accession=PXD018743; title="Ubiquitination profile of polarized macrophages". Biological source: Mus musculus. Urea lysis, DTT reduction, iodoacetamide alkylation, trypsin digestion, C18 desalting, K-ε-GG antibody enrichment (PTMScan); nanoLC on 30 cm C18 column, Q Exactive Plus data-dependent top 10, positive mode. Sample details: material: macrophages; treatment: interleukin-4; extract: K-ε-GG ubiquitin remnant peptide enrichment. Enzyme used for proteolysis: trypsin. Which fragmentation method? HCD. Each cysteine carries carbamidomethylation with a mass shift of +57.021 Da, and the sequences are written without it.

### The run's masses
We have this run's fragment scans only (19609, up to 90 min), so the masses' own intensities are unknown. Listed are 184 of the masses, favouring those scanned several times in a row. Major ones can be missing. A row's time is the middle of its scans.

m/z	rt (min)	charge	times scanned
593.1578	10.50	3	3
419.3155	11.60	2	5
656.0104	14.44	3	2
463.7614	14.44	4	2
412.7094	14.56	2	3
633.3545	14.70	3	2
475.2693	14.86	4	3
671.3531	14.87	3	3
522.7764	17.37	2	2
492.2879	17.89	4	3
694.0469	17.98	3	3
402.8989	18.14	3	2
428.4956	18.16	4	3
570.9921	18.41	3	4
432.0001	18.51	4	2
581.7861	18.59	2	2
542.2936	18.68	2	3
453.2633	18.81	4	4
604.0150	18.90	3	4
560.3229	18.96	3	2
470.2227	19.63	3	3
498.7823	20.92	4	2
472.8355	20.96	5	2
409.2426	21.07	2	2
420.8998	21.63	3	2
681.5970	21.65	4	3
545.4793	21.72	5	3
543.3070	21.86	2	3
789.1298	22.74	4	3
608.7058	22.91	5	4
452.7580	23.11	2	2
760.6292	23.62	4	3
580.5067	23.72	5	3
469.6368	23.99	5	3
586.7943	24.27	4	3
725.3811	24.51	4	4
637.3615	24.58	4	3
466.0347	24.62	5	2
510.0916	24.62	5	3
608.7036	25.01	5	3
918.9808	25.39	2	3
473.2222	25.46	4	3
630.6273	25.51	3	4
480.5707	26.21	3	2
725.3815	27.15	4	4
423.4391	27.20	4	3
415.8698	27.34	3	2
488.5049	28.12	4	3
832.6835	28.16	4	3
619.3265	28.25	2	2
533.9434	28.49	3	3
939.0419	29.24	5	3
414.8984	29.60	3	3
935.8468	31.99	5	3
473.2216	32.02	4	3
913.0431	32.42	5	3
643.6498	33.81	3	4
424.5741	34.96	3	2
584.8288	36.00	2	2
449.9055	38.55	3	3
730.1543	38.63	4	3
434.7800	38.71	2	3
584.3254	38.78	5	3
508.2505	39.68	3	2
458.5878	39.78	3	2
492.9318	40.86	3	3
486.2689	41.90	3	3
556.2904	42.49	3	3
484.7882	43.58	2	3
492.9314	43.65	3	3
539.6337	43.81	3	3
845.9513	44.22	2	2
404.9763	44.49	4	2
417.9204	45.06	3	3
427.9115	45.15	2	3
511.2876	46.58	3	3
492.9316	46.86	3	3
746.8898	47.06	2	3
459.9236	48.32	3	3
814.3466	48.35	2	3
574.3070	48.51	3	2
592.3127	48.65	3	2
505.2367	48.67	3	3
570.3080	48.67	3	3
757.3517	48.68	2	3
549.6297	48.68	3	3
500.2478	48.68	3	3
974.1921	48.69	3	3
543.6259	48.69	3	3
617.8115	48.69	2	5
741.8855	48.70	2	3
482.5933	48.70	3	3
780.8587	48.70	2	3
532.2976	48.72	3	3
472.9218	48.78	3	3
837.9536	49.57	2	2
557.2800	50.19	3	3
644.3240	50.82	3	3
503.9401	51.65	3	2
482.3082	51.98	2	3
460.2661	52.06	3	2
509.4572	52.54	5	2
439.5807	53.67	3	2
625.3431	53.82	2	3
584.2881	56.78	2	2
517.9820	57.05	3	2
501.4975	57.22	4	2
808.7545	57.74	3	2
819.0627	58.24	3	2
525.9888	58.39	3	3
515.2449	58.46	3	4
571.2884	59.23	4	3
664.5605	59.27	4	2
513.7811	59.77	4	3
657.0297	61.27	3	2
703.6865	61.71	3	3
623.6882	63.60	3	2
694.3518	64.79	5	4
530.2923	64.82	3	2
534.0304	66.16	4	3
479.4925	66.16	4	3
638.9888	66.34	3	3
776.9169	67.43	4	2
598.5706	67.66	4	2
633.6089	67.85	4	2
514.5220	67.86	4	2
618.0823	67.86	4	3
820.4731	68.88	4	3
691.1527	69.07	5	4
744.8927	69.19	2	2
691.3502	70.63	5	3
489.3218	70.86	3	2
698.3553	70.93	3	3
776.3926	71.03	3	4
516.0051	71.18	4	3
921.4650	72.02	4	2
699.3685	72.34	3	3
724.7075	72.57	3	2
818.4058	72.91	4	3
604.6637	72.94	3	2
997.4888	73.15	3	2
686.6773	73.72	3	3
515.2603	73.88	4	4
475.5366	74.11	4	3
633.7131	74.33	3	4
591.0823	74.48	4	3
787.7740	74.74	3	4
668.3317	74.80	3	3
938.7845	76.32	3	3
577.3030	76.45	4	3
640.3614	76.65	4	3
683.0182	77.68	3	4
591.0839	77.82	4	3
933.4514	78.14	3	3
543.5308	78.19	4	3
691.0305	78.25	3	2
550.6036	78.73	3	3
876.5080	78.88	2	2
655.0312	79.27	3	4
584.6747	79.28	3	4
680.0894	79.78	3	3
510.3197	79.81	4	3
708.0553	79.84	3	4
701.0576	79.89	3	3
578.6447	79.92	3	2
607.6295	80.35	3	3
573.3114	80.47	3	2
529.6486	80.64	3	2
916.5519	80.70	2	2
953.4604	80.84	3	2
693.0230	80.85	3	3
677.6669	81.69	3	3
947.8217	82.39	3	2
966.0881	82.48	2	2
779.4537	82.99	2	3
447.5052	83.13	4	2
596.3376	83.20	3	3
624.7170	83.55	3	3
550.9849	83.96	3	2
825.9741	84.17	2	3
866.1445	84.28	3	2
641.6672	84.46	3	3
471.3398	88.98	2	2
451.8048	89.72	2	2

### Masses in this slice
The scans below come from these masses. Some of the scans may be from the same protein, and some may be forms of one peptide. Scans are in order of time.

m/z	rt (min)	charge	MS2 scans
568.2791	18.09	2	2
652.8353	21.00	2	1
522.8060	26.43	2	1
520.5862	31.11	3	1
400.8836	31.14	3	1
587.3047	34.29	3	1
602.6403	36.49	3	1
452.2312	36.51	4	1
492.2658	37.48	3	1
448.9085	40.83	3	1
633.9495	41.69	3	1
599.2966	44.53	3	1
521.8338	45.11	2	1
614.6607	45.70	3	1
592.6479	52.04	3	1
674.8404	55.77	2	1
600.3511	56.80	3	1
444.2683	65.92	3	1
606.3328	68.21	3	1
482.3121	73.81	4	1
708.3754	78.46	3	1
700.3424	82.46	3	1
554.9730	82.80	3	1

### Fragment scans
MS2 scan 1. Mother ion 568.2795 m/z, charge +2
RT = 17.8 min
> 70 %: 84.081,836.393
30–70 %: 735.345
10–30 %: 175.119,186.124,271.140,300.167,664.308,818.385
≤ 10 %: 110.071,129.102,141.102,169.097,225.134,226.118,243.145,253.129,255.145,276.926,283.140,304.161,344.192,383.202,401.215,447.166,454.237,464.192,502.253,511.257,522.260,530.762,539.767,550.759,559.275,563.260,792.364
Assigned peaks:
175.119,y1 +R
304.161,y2 +E
464.192,y3 +C
563.260,y4 +V
664.308,y5 +T
735.345,y6 +A
836.393,y7 +T
539.767,y8++ +K[+114.0429]
300.167,b2 +GK[+114.0429]
401.215,b3 +T
447.166,y3-NH3
818.385,y7-H2O
530.762,y8-H2O++
283.140,b2-NH3
383.202,b3-H2O
454.237,b4-H2O
559.275,parent-H2O++
344.192,int(K[+114.0429]T)
Candidates:
  GK[+114.0429]TATVCER (0.99)
Source protein: Stromal cell-derived factor 2 (Sdf2, Q9DCT5)

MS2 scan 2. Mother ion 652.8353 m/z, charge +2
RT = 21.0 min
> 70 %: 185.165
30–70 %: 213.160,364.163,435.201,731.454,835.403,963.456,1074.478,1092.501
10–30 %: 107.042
Assigned peaks:
364.163,y3 +GCK
435.201,y4 +A
835.403,y7 +ASK[+114.0429]
963.456,y8 +Q
1092.501,y9 +E
213.160,b2 +VL
1074.478,y9-H2O
185.165,a2
Candidates:
  VLEQASK[+114.0429]AGCK (0.99)
Source protein: Proline and serine-rich protein 1 (Proser1, Q5PRE5)

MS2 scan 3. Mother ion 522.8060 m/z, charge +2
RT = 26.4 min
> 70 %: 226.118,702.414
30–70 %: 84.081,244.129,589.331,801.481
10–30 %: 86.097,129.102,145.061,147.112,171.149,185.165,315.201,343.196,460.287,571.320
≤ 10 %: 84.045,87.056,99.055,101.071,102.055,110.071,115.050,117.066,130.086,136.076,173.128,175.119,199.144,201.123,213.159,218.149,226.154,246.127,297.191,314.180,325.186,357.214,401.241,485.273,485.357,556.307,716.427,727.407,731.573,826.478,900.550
Assigned peaks:
147.112,y1 +K
218.149,y2 +A
460.287,y3 +K[+114.0429]
589.331,y4 +E
702.414,y5 +L
801.481,y6 +V
401.241,y6++
900.550,y7 +V
145.061,b2 +GS
244.129,b3 +V
343.196,b4 +V
129.102,y1-H2O
130.086,y1-NH3
201.123,y2-NH3
571.320,y4-H2O
226.118,b3-H2O
325.186,b4-H2O
117.066,a2
315.201,a4
171.149,int(VV-CO)
185.165,int(VL-CO)
199.144,int(VV)
213.159,int(VL)
314.180,int(K[+114.0429]A)
485.273,int(LEK[+114.0429])
556.307,int(LEK[+114.0429]A)
84.045,imm E-H2O
84.081,imm K-NH3
86.097,imm L/I
102.055,imm E
Candidates:
  GSVVLEK[+114.0429]AK (0.99)
Source protein: Dedicator of cytokinesis protein 11 (Dock11, A2AF47)

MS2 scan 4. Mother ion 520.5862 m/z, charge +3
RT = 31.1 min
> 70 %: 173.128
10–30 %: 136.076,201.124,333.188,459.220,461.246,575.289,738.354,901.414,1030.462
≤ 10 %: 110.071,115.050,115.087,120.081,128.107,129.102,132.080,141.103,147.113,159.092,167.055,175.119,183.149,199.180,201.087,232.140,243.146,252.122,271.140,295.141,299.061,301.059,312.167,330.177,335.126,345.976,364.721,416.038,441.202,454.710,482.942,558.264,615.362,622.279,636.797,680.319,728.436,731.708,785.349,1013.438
Assigned peaks:
175.119,y1 +R
232.140,y2 +G
333.188,y3 +T
461.246,y4 +Q
575.289,y5 +N
738.354,y6 +Y
901.414,y7 +Y
1030.462,y8 +E
636.797,y9++ +K[+114.0429]
680.319,y10++ +S
201.124,b2 +SI
558.264,y5-NH3
1013.438,y8-NH3
173.128,a2
312.167,int(SK[+114.0429]-H2O)
330.177,int(SK[+114.0429])
459.220,int(SK[+114.0429]E)
622.279,int(SK[+114.0429]EY)
136.076,imm Y
Candidates:
  SISK[+114.0429]EYYNQTGR (0.99)
Source protein: Actin-related protein 10 (Actr10, Q9QZB7)

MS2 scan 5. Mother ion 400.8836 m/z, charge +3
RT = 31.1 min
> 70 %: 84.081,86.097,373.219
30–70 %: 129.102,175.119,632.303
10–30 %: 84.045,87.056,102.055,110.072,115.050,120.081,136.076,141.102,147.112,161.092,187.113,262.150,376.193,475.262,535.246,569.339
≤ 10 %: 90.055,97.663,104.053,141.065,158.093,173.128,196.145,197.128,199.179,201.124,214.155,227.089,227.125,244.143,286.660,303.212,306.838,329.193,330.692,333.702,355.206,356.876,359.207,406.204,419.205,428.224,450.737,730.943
Assigned peaks:
175.119,y1 +R
373.219,y3 +PT
187.113,y3++
569.339,y5 +PV
333.702,y6++ +P
406.204,b2 +K[+114.0429]Y
535.246,b3 +E
632.303,b4 +P
158.093,y1-NH3
355.206,y3-H2O
84.045,imm E-H2O
102.055,imm E
136.076,imm Y
Candidates:
  K[+114.0429]YEPPVPTR (0.99)
Source protein: 26S proteasome regulatory subunit 4 (Psmc1, P62192)

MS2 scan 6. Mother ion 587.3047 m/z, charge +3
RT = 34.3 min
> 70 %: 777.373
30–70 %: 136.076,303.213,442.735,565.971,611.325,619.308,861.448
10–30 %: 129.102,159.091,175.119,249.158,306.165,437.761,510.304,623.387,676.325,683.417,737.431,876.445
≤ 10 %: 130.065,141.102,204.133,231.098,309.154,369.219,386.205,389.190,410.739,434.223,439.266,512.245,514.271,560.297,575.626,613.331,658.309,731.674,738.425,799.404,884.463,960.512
Assigned peaks:
204.133,y2 +GK
434.223,y4 +TE
619.308,y6 +GQ
861.448,y7 +K[+114.0429]
960.512,y8 +V
613.331,b5
799.404,b6 +W
129.102,y1-H2O
159.091,imm W
Candidates:
  KEINQWVK[+114.0429]GQTEGK as its M+1 isotope (0.50)
  KEIN[+0.9840]QWVK[+114.0429]GQTEGK (0.20)
  KEINQ[+0.9840]WVK[+114.0429]GQTEGK (0.05)
Deamidation and a 13C precursor both add about 1 Da.
Source protein: Leukocyte elastase inhibitor A (Serpinb1a, Q9D154) (or a close relative), if the peptide is right

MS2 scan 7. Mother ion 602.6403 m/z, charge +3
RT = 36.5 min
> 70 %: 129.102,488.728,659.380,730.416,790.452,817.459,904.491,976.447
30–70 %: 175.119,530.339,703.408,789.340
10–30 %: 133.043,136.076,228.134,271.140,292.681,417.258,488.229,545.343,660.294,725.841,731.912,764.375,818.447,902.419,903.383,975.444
Assigned peaks:
175.119,y1 +R
417.258,y2 +K[+114.0429]
530.339,y3 +L
659.380,y4 +E
730.416,y5 +A
817.459,y6 +S
904.491,y7 +S
660.294,b5
789.340,b6 +E
902.419,b7 +L
133.043,imm C(cam)
Candidates:
  LKEECELSSAELK[+114.0429]R (0.98)
Source protein: Caspase recruitment domain-containing protein 9 (Card9, A2AIV8)

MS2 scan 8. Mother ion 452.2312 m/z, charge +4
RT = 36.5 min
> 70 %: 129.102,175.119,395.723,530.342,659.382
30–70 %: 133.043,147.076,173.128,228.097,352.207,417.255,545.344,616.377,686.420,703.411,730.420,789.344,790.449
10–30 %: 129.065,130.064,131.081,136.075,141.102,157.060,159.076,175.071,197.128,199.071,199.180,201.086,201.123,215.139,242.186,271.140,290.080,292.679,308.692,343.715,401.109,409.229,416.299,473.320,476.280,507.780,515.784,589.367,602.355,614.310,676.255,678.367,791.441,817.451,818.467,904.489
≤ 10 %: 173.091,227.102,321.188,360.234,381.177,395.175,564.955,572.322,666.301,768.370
The same neutral mass as scan 7, at another charge and at about the same time. The peaks in common include scan 7's b6, y1, y2, y3, y4, y5, y6 and y7.
Assigned peaks:
175.119,y1 +R
417.255,y2 +K[+114.0429]
530.342,y3 +L
659.382,y4 +E
730.420,y5 +A
817.451,y6 +S
409.229,y6++
904.489,y7 +S
242.186,b2 +LK
789.344,b6
395.175,b6++
321.188,y4-H2O++
133.043,imm C(cam)
Candidates:
  LKEECELSSAELK[+114.0429]R (0.99)
Source protein: Caspase recruitment domain-containing protein 9 (Card9, A2AIV8)

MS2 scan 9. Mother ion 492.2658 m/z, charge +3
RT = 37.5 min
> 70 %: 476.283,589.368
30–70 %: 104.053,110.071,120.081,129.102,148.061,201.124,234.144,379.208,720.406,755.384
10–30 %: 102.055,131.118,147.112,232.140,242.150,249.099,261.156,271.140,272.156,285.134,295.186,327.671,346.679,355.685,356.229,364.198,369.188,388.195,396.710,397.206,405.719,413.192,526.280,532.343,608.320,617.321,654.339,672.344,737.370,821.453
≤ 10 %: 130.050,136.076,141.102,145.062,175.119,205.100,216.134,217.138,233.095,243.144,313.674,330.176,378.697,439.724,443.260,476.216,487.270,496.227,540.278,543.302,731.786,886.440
Assigned peaks:
147.112,y1 +K
234.144,y2 +S
476.283,y3 +K[+114.0429]
589.368,y4 +L
295.186,y4++
720.406,y5 +M
821.453,y6 +T
617.321,y9++ +HFQ
242.150,b2 +LQ
379.208,b3 +H
526.280,b4 +F
654.339,b5 +Q
327.671,b5++
755.384,b6 +T
129.102,y1-H2O
216.134,y2-H2O
540.278,y8-NH3++
608.320,y9-H2O++
672.344,y10-H2O++
737.370,b6-H2O
369.188,b6-H2O++
205.100,int(TM-CO)
233.095,int(TM)
285.134,int(HF)
330.176,int(K[+114.0429]S)
356.229,int(LK[+114.0429])
413.192,int(QHF)
443.260,int(LK[+114.0429]S)
487.270,int(MLK[+114.0429])
104.053,imm M
110.071,imm H
120.081,imm F
Candidates:
  LQHFQTMLK[+114.0429]SK (0.99)
Source protein: PTB-containing, cubilin and LRP1-interacting protein (Pid1, Q3UBG2)

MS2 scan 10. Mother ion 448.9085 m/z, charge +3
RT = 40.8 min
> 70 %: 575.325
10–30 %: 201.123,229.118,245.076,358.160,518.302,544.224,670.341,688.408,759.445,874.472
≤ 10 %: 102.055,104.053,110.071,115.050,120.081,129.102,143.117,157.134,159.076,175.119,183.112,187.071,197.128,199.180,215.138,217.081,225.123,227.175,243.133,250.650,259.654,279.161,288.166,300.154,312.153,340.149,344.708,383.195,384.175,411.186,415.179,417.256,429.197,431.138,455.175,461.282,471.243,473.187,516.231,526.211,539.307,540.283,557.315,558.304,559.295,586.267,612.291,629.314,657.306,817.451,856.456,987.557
Assigned peaks:
175.119,y1 +R
417.256,y2 +K[+114.0429]
518.302,y3 +T
259.654,y3++
575.325,y4 +G
288.166,y4++
688.408,y5 +I
344.708,y5++
759.445,y6 +A
874.472,y7 +D
987.557,y8 +L
229.118,b2 +ID
358.160,b3 +E
471.243,b4 +L
586.267,b5 +D
657.306,b6 +A
250.650,y3-H2O++
557.315,y4-H2O
558.304,y4-NH3
279.161,y4-H2O++
856.456,y7-H2O
340.149,b3-H2O
201.123,a2
629.314,a6
159.076,int(GT)
187.071,int(DA)
215.138,int(EL-CO)
217.081,int(DE-CO)
225.123,int(EL-H2O)
243.133,int(EL)
245.076,int(DE)
300.154,int(LDA)
429.197,int(ELDA)
473.187,int(DELD)
102.055,imm E
Candidates:
  IDELDAIGTK[+114.0429]R (0.70)
  IDEIDAIGTK[+114.0429]R (0.30)
These differ only by I and L, which have the same mass.
Source protein: 26S proteasome regulatory subunit 4 (Psmc1, P62192) (or a close relative)

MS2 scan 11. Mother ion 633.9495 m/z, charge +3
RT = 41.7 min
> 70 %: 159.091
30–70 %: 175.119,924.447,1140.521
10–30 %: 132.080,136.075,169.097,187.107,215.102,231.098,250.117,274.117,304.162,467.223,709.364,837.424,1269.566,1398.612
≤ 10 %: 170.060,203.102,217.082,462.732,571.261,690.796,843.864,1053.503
Assigned peaks:
175.119,y1 +R
304.162,y2 +E
467.223,y3 +Y
709.364,y4 +K[+114.0429]
837.424,y5 +Q
924.447,y6 +S
462.732,y6++
1053.503,y7 +E
1140.521,y8 +S
1269.566,y9 +E
1398.612,y10 +E
215.102,b2 +VD
690.796,y10-H2O++
187.107,a2
203.102,int(TE-CO)
217.082,int(ES)
231.098,int(TE)
136.075,imm Y
159.091,imm W
Candidates:
  VDWTEESESQK[+114.0429]YER (0.99)
Source protein: BLOC-2 complex member HPS3 (Hps3, Q91VB4)

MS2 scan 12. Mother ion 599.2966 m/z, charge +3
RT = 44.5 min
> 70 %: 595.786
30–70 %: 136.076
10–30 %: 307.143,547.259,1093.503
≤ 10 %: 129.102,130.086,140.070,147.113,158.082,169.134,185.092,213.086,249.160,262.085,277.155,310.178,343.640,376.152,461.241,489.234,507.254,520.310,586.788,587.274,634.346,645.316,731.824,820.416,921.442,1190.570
Assigned peaks:
147.113,y1 +K
307.143,y2 +C
1093.503,y8
547.259,y8++
1190.570,y9 +P
595.786,y9++
507.254,b4
645.316,b10++
129.102,y1-H2O
130.086,y1-NH3
586.788,y9-H2O++
587.274,y9-NH3++
213.086,b2-H2O
376.152,b3-H2O
489.234,b4-H2O
185.092,int(PS)
249.160,int(YL-CO)
277.155,int(YL)
136.076,imm Y
Candidates:
  ETYLVPPSCK[+114.0429]SICK (0.90)
Source protein: TLR adapter interacting with SLC15A4 on the lysosome (Tasl, Q9D3J9)

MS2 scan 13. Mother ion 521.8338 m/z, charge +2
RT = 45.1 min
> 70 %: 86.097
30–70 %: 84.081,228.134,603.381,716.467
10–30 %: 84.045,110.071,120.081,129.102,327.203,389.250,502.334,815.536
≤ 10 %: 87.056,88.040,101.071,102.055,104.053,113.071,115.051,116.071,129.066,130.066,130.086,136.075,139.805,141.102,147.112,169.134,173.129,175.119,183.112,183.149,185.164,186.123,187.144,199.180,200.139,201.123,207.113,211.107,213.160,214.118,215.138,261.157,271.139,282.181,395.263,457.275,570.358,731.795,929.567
Assigned peaks:
147.112,y1 +K
389.250,y2 +K[+114.0429]
502.334,y3 +L
603.381,y4 +T
716.467,y5 +L
815.536,y6 +V
228.134,b2 +LN
327.203,b3 +V
129.102,y1-H2O
130.086,y1-NH3
211.107,b2-NH3
200.139,a2
185.164,int(VL-CO)
186.123,int(NV-CO)
187.144,int(LT-CO)
213.160,int(VL)
214.118,int(NV)
215.138,int(LT)
457.275,int(TLK[+114.0429])
570.358,int(LTLK[+114.0429])
84.081,imm K-NH3
86.097,imm L/I
87.056,imm N
Candidates:
  LNVLTLK[+114.0429]K (0.99)
Source protein: PTB-containing, cubilin and LRP1-interacting protein (Pid1, Q3UBG2)

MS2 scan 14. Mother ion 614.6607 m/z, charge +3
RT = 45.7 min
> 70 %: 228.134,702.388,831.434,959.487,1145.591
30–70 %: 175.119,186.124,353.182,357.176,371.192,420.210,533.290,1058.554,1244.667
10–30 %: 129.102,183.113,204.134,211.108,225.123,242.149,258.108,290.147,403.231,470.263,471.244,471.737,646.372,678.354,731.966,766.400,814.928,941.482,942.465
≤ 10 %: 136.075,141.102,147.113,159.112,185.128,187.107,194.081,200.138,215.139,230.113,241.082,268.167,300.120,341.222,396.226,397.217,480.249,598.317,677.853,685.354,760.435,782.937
Assigned peaks:
175.119,y1 +R
290.147,y2 +D
403.231,y3 +L
702.388,y5 +GK[+114.0429]
831.434,y6 +E
959.487,y7 +Q
480.249,y7++
1058.554,y8 +V
1145.591,y9 +S
1244.667,y10 +V
228.134,b2 +VQ
357.176,b3 +E
470.263,b4 +L
598.317,b5 +Q
685.354,y5-NH3
941.482,y7-H2O
942.465,y7-NH3
471.244,y7-H2O++
471.737,y7-NH3++
677.853,y11-H2O++
678.354,y11-NH3++
211.108,b2-NH3
766.400,b7-H2O
200.138,a2
159.112,int(VS-CO)
187.107,int(VS)
230.113,int(QE-CO)
242.149,int(LQ)
258.108,int(QE)
353.182,int(QEL-H2O)
371.192,int(QEL)
Candidates:
  VQELQVSVQEGK[+114.0429]LDR (0.99)
Source protein: Caspase recruitment domain-containing protein 9 (Card9, A2AIV8)

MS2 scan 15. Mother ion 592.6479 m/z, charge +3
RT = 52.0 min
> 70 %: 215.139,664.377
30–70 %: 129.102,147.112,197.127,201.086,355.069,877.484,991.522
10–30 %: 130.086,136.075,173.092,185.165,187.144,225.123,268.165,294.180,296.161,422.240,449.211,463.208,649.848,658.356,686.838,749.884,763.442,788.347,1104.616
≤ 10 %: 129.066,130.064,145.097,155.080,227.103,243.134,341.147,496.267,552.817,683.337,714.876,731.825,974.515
Assigned peaks:
147.112,y1 +K
294.180,y2 +F
422.240,y3 +Q
664.377,y4 +K[+114.0429]
763.442,y5 +V
877.484,y6 +N
991.522,y7 +N
496.267,y7++
1104.616,y8 +L
552.817,y8++
243.134,b2 +EL
129.102,y1-H2O
130.086,y1-NH3
974.515,y7-NH3
658.356,y10-H2O++
225.123,b2-H2O
296.161,b3-H2O
215.139,a2
173.092,int(AE-CO)
201.086,int(AE)
Candidates:
  ELAEQTLNNVK[+114.0429]QFK (0.99)
Source protein: ATP-dependent RNA helicase DDX1 (Ddx1, Q91VR5)

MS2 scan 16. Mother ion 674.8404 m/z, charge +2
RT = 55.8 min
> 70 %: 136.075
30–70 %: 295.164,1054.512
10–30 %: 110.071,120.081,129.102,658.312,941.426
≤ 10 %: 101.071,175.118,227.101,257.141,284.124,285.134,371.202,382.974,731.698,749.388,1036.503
Assigned peaks:
295.164,y2 +YL
371.202,b2 +K[+114.0429]Q
658.312,b5 +EGT
941.426,b8 +PEG
1054.512,b9 +L
1036.503,b9-H2O
227.101,int(PE)
284.124,int(PEG)
101.071,imm Q
136.075,imm Y
Candidates:
  K[+114.0429]QEGTPEGLYL (0.90)
Source protein: 26S proteasome regulatory subunit 4 (Psmc1, P62192)

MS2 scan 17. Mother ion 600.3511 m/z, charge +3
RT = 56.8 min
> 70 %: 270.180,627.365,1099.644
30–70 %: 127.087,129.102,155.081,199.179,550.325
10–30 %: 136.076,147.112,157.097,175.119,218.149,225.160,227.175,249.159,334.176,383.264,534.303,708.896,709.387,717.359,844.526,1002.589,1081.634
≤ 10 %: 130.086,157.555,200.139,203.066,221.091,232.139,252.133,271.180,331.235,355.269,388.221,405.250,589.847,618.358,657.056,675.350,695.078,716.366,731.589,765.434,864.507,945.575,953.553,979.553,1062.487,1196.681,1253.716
Assigned peaks:
147.112,y1 +K
218.149,y2 +A
331.235,y3 +L
844.526,y7
945.575,y8 +T
1002.589,y9 +G
1099.644,y10 +P
550.325,y10++
1253.716,y12 +GP
627.365,y12++
708.896,y13++ +Y
765.434,y14++ +L
157.097,b2 +GV
270.180,b3 +I
383.264,b4 +L
130.086,y1-NH3
200.139,y2-H2O
1081.634,y10-H2O
589.847,y11-H2O++
618.358,y12-H2O++
129.102,a2
355.269,a4
127.087,int(GP-CO)
155.081,int(GP)
199.179,int(IL-CO)
221.091,int(YG)
227.175,int(IL)
252.133,int(GPP)
334.176,int(LYG)
136.076,imm Y
Candidates:
  GVILYGPPGTGK[+114.0429]TLLAK (0.99)
Source protein: 26S proteasome regulatory subunit 4 (Psmc1, P62192)

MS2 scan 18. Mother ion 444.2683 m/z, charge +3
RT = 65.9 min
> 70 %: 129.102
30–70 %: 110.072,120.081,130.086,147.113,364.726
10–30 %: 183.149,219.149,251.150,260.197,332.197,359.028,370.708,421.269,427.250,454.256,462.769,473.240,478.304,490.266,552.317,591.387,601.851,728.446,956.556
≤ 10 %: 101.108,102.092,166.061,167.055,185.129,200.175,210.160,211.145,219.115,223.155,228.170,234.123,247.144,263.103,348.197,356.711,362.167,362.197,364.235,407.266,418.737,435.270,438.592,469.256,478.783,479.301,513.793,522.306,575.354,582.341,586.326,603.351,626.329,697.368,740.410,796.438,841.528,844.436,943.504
Assigned peaks:
147.113,y1 +K
260.197,y2 +L
407.266,y3 +F
478.304,y4 +A
591.387,y5 +L
728.446,y6 +H
364.726,y6++
841.528,y7 +I
421.269,y7++
956.556,y8 +D
478.783,y8++
552.317,y9++ +F
601.851,y10++ +V
228.170,b2 +KV
490.266,b4 +FD
603.351,b5 +I
740.410,b6 +H
370.708,b6++
427.250,b7++ +L
462.769,b8++ +A
129.102,y1-H2O
130.086,y1-NH3
210.160,b2-H2O
211.145,b2-NH3
473.240,b4-NH3
586.326,b5-NH3
362.197,b6-NH3++
418.737,b7-NH3++
454.256,b8-NH3++
101.108,a1
200.175,a2
575.354,a5
438.592,parent-NH3+++
185.129,int(LA)
219.115,int(AF)
219.149,int(VF-CO)
223.155,int(IH-CO)
247.144,int(VF)
251.150,int(IH)
263.103,int(FD)
332.197,int(LAF)
364.235,int(IHL)
435.270,int(IHLA)
469.256,int(HLAF)
110.072,imm H
120.081,imm F
Candidates:
  KVFDIHLAFLK (0.99)
Source protein: Dedicator of cytokinesis protein 11 (Dock11, A2AF47)

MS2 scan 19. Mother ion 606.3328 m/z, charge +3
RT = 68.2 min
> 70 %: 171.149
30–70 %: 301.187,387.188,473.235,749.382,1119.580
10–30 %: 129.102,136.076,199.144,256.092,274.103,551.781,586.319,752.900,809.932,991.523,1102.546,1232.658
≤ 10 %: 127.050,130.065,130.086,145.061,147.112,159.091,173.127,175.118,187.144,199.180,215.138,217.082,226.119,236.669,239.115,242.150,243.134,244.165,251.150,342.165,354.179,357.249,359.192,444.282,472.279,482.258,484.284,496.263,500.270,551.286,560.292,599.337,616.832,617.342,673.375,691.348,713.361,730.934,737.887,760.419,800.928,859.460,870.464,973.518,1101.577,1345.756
Assigned peaks:
147.112,y1 +K
244.165,y2 +P
301.187,y3 +G
473.235,y5 +GD
586.319,y6 +L
749.382,y7 +Y
991.523,y8 +K[+114.0429]
496.263,y8++
1119.580,y9 +Q
560.292,y9++
1232.658,y10 +I
616.832,y10++
1345.756,y11 +L
673.375,y11++
809.932,y14++ +GSE
859.460,y15++ +V
199.144,b2 +VV
129.102,y1-H2O
130.086,y1-NH3
973.518,y8-H2O
1101.577,y9-H2O
1102.546,y9-NH3
551.286,y9-H2O++
551.781,y9-NH3++
800.928,y14-H2O++
171.149,a2
127.050,int(GS-H2O)
145.061,int(GS)
215.138,int(EL-CO)
217.082,int(SE)
242.150,int(IQ)
243.134,int(EL)
256.092,int(GSE-H2O)
274.103,int(GSE)
387.188,int(GSEL)
484.284,int(IQK[+114.0429])
136.076,imm Y
Candidates:
  VVGSELIQK[+114.0429]YLGDGPK (0.99)
Source protein: 26S proteasome regulatory subunit 4 (Psmc1, P62192)

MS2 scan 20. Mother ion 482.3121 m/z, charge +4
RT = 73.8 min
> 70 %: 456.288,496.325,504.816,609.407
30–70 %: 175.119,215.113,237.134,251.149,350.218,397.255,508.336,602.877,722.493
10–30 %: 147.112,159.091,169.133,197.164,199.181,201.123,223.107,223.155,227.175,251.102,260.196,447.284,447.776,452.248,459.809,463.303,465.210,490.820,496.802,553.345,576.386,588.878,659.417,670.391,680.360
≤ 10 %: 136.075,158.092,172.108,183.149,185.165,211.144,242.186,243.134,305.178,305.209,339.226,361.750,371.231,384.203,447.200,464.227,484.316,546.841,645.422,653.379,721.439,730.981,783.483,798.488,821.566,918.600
Assigned peaks:
147.112,y1 +K
260.196,y2 +L
397.255,y3 +H
496.325,y4 +V
609.407,y5 +L
305.209,y5++
722.493,y6 +L
361.750,y6++
821.566,y7 +V
918.600,y8 +P
459.809,y8++
508.336,y9++ +P
339.226,y9+++
242.186,b2 +KI
371.231,b3 +E
484.316,b4 +I
670.391,b5 +W
798.488,b6 +K
456.288,b7++ +L
504.816,b8++ +P
553.345,b9++ +P
602.877,b10++ +V
659.417,b11++ +L
447.284,b7-H2O++
447.776,b7-NH3++
183.149,int(LP-CO)
199.181,int(LL-CO)
211.144,int(LP)
223.155,int(HL-CO)
227.175,int(LL)
237.134,int(VH)
243.134,int(IE)
251.149,int(HL)
350.218,int(LVH)
463.303,int(LLVH)
159.091,imm W
Candidates:
  KIEIWKLPPVLLVHLK (0.99)
Source protein: Ubiquitin carboxyl-terminal hydrolase 8 (Usp8, Q80U87)

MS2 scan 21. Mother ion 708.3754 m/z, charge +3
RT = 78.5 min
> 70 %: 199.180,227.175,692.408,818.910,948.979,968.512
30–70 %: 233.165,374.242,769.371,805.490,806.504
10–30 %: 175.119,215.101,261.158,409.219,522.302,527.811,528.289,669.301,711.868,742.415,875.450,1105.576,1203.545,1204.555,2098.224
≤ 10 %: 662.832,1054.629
Assigned peaks: -
Candidates: not identified

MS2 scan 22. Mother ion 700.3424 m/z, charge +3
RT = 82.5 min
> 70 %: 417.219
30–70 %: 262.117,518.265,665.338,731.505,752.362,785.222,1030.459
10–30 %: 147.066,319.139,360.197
Assigned peaks:
360.197,y4
417.219,y5 +G
518.265,y6 +T
665.338,y7 +F
752.362,y8 +S
1030.459,y10 +DY
262.117,b2 +FN
319.139,b3 +G
Candidates:
  FNGLLCHILDYSFTGGAGR as its M+1 isotope (0.90)
Source protein: Neurogenic locus notch homolog protein 1 (Notch1, Q01705)

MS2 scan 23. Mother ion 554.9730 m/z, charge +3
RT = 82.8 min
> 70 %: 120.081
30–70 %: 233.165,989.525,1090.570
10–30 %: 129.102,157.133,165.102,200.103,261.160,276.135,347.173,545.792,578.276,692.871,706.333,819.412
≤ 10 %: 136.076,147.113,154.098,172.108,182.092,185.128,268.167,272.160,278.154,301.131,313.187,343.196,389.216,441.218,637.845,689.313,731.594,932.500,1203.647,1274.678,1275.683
Assigned peaks:
147.113,y1 +K
278.154,y2 +M
441.218,y3 +Y
578.276,y4 +H
706.333,y5 +Q
819.412,y6 +I
932.500,y7 +L
989.525,y8 +G
1090.570,y9 +T
545.792,y9++
1203.647,y10 +I
1274.678,y11 +A
637.845,y11++
261.160,b2 +IF
389.216,b3 +Q
129.102,y1-H2O
689.313,y5-NH3
692.871,y12-H2O++
233.165,a2
157.133,int(AI-CO)
172.108,int(QA-CO)
185.128,int(AI)
200.103,int(QA)
272.160,int(ITG)
276.135,int(FQ)
301.131,int(HY)
313.187,int(QAI)
343.196,int(AITG)
347.173,int(FQA)
120.081,imm F
136.076,imm Y
1275.683,y11 M+1
Candidates:
  IFQAITGLIQHYMK (0.99)
Source protein: Zinc finger protein 292 (Zfp292, Q9Z2U2)

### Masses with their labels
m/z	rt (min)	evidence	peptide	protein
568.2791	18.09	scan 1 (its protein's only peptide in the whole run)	GK[+114.0429]TATVCER	Sdf2 (rests on one peptide)
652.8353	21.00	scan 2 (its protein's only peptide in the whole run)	VLEQASK[+114.0429]AGCK	Proser1 (rests on one peptide)
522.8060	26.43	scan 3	GSVVLEK[+114.0429]AK	Dock11
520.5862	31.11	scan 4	SISK[+114.0429]EYYNQTGR	Actr10
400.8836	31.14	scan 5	K[+114.0429]YEPPVPTR	Psmc1
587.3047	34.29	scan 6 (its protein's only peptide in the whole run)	KEINQWVK[+114.0429]GQTEGK as its M+1 isotope (only a guess)	Serpinb1a (or a close relative), if the peptide is right (rests on one peptide)
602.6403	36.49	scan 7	LKEECELSSAELK[+114.0429]R	Card9
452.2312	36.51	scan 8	LKEECELSSAELK[+114.0429]R	Card9
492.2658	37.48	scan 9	LQHFQTMLK[+114.0429]SK	Pid1
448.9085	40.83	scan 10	IDELDAIGTK[+114.0429]R (I or L uncertain)	Psmc1 (or a close relative)
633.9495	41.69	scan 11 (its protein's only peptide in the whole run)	VDWTEESESQK[+114.0429]YER	Hps3 (rests on one peptide)
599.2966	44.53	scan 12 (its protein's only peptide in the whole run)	ETYLVPPSCK[+114.0429]SICK	Tasl (rests on one peptide)
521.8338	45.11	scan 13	LNVLTLK[+114.0429]K	Pid1
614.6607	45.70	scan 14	VQELQVSVQEGK[+114.0429]LDR	Card9
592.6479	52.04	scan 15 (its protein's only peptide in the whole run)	ELAEQTLNNVK[+114.0429]QFK	Ddx1 (rests on one peptide)
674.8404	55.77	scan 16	K[+114.0429]QEGTPEGLYL	Psmc1
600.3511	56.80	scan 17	GVILYGPPGTGK[+114.0429]TLLAK	Psmc1
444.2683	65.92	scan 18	KVFDIHLAFLK	Dock11
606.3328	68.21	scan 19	VVGSELIQK[+114.0429]YLGDGPK	Psmc1
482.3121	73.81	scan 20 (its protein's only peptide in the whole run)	KIEIWKLPPVLLVHLK	Usp8 (rests on one peptide)
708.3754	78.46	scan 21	unknown	-
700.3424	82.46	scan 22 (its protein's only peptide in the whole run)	FNGLLCHILDYSFTGGAGR as its M+1 isotope	Notch1 (rests on one peptide)
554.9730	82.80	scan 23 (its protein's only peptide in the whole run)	IFQAITGLIQHYMK	Zfp292 (rests on one peptide)

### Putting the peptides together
- Scans 3 and 18: 2 peptides of Dedicator of cytokinesis protein 11 (Dock11, A2AF47). These scans cover residues 30-38 and 1435-1445 of its 2073 residues.
- Scans 5, 10, 16, 17 and 19: 5 peptides of 26S proteasome regulatory subunit 4 (Psmc1, P62192). These scans cover residues 24-32, 221-237, 250-265, 284-294 and 430-440 of its 440 residues. 1 of the peptides could also come from a close relative.
- Scans 7, 8 and 14: 2 peptides of Caspase recruitment domain-containing protein 9 (Card9, A2AIV8). These scans cover residues 164-177 and 261-275 of its 536 residues.
- Scans 9 and 13: 2 peptides of PTB-containing, cubilin and LRP1-interacting protein (Pid1, Q3UBG2). These scans cover residues 9-27 of its 217 residues.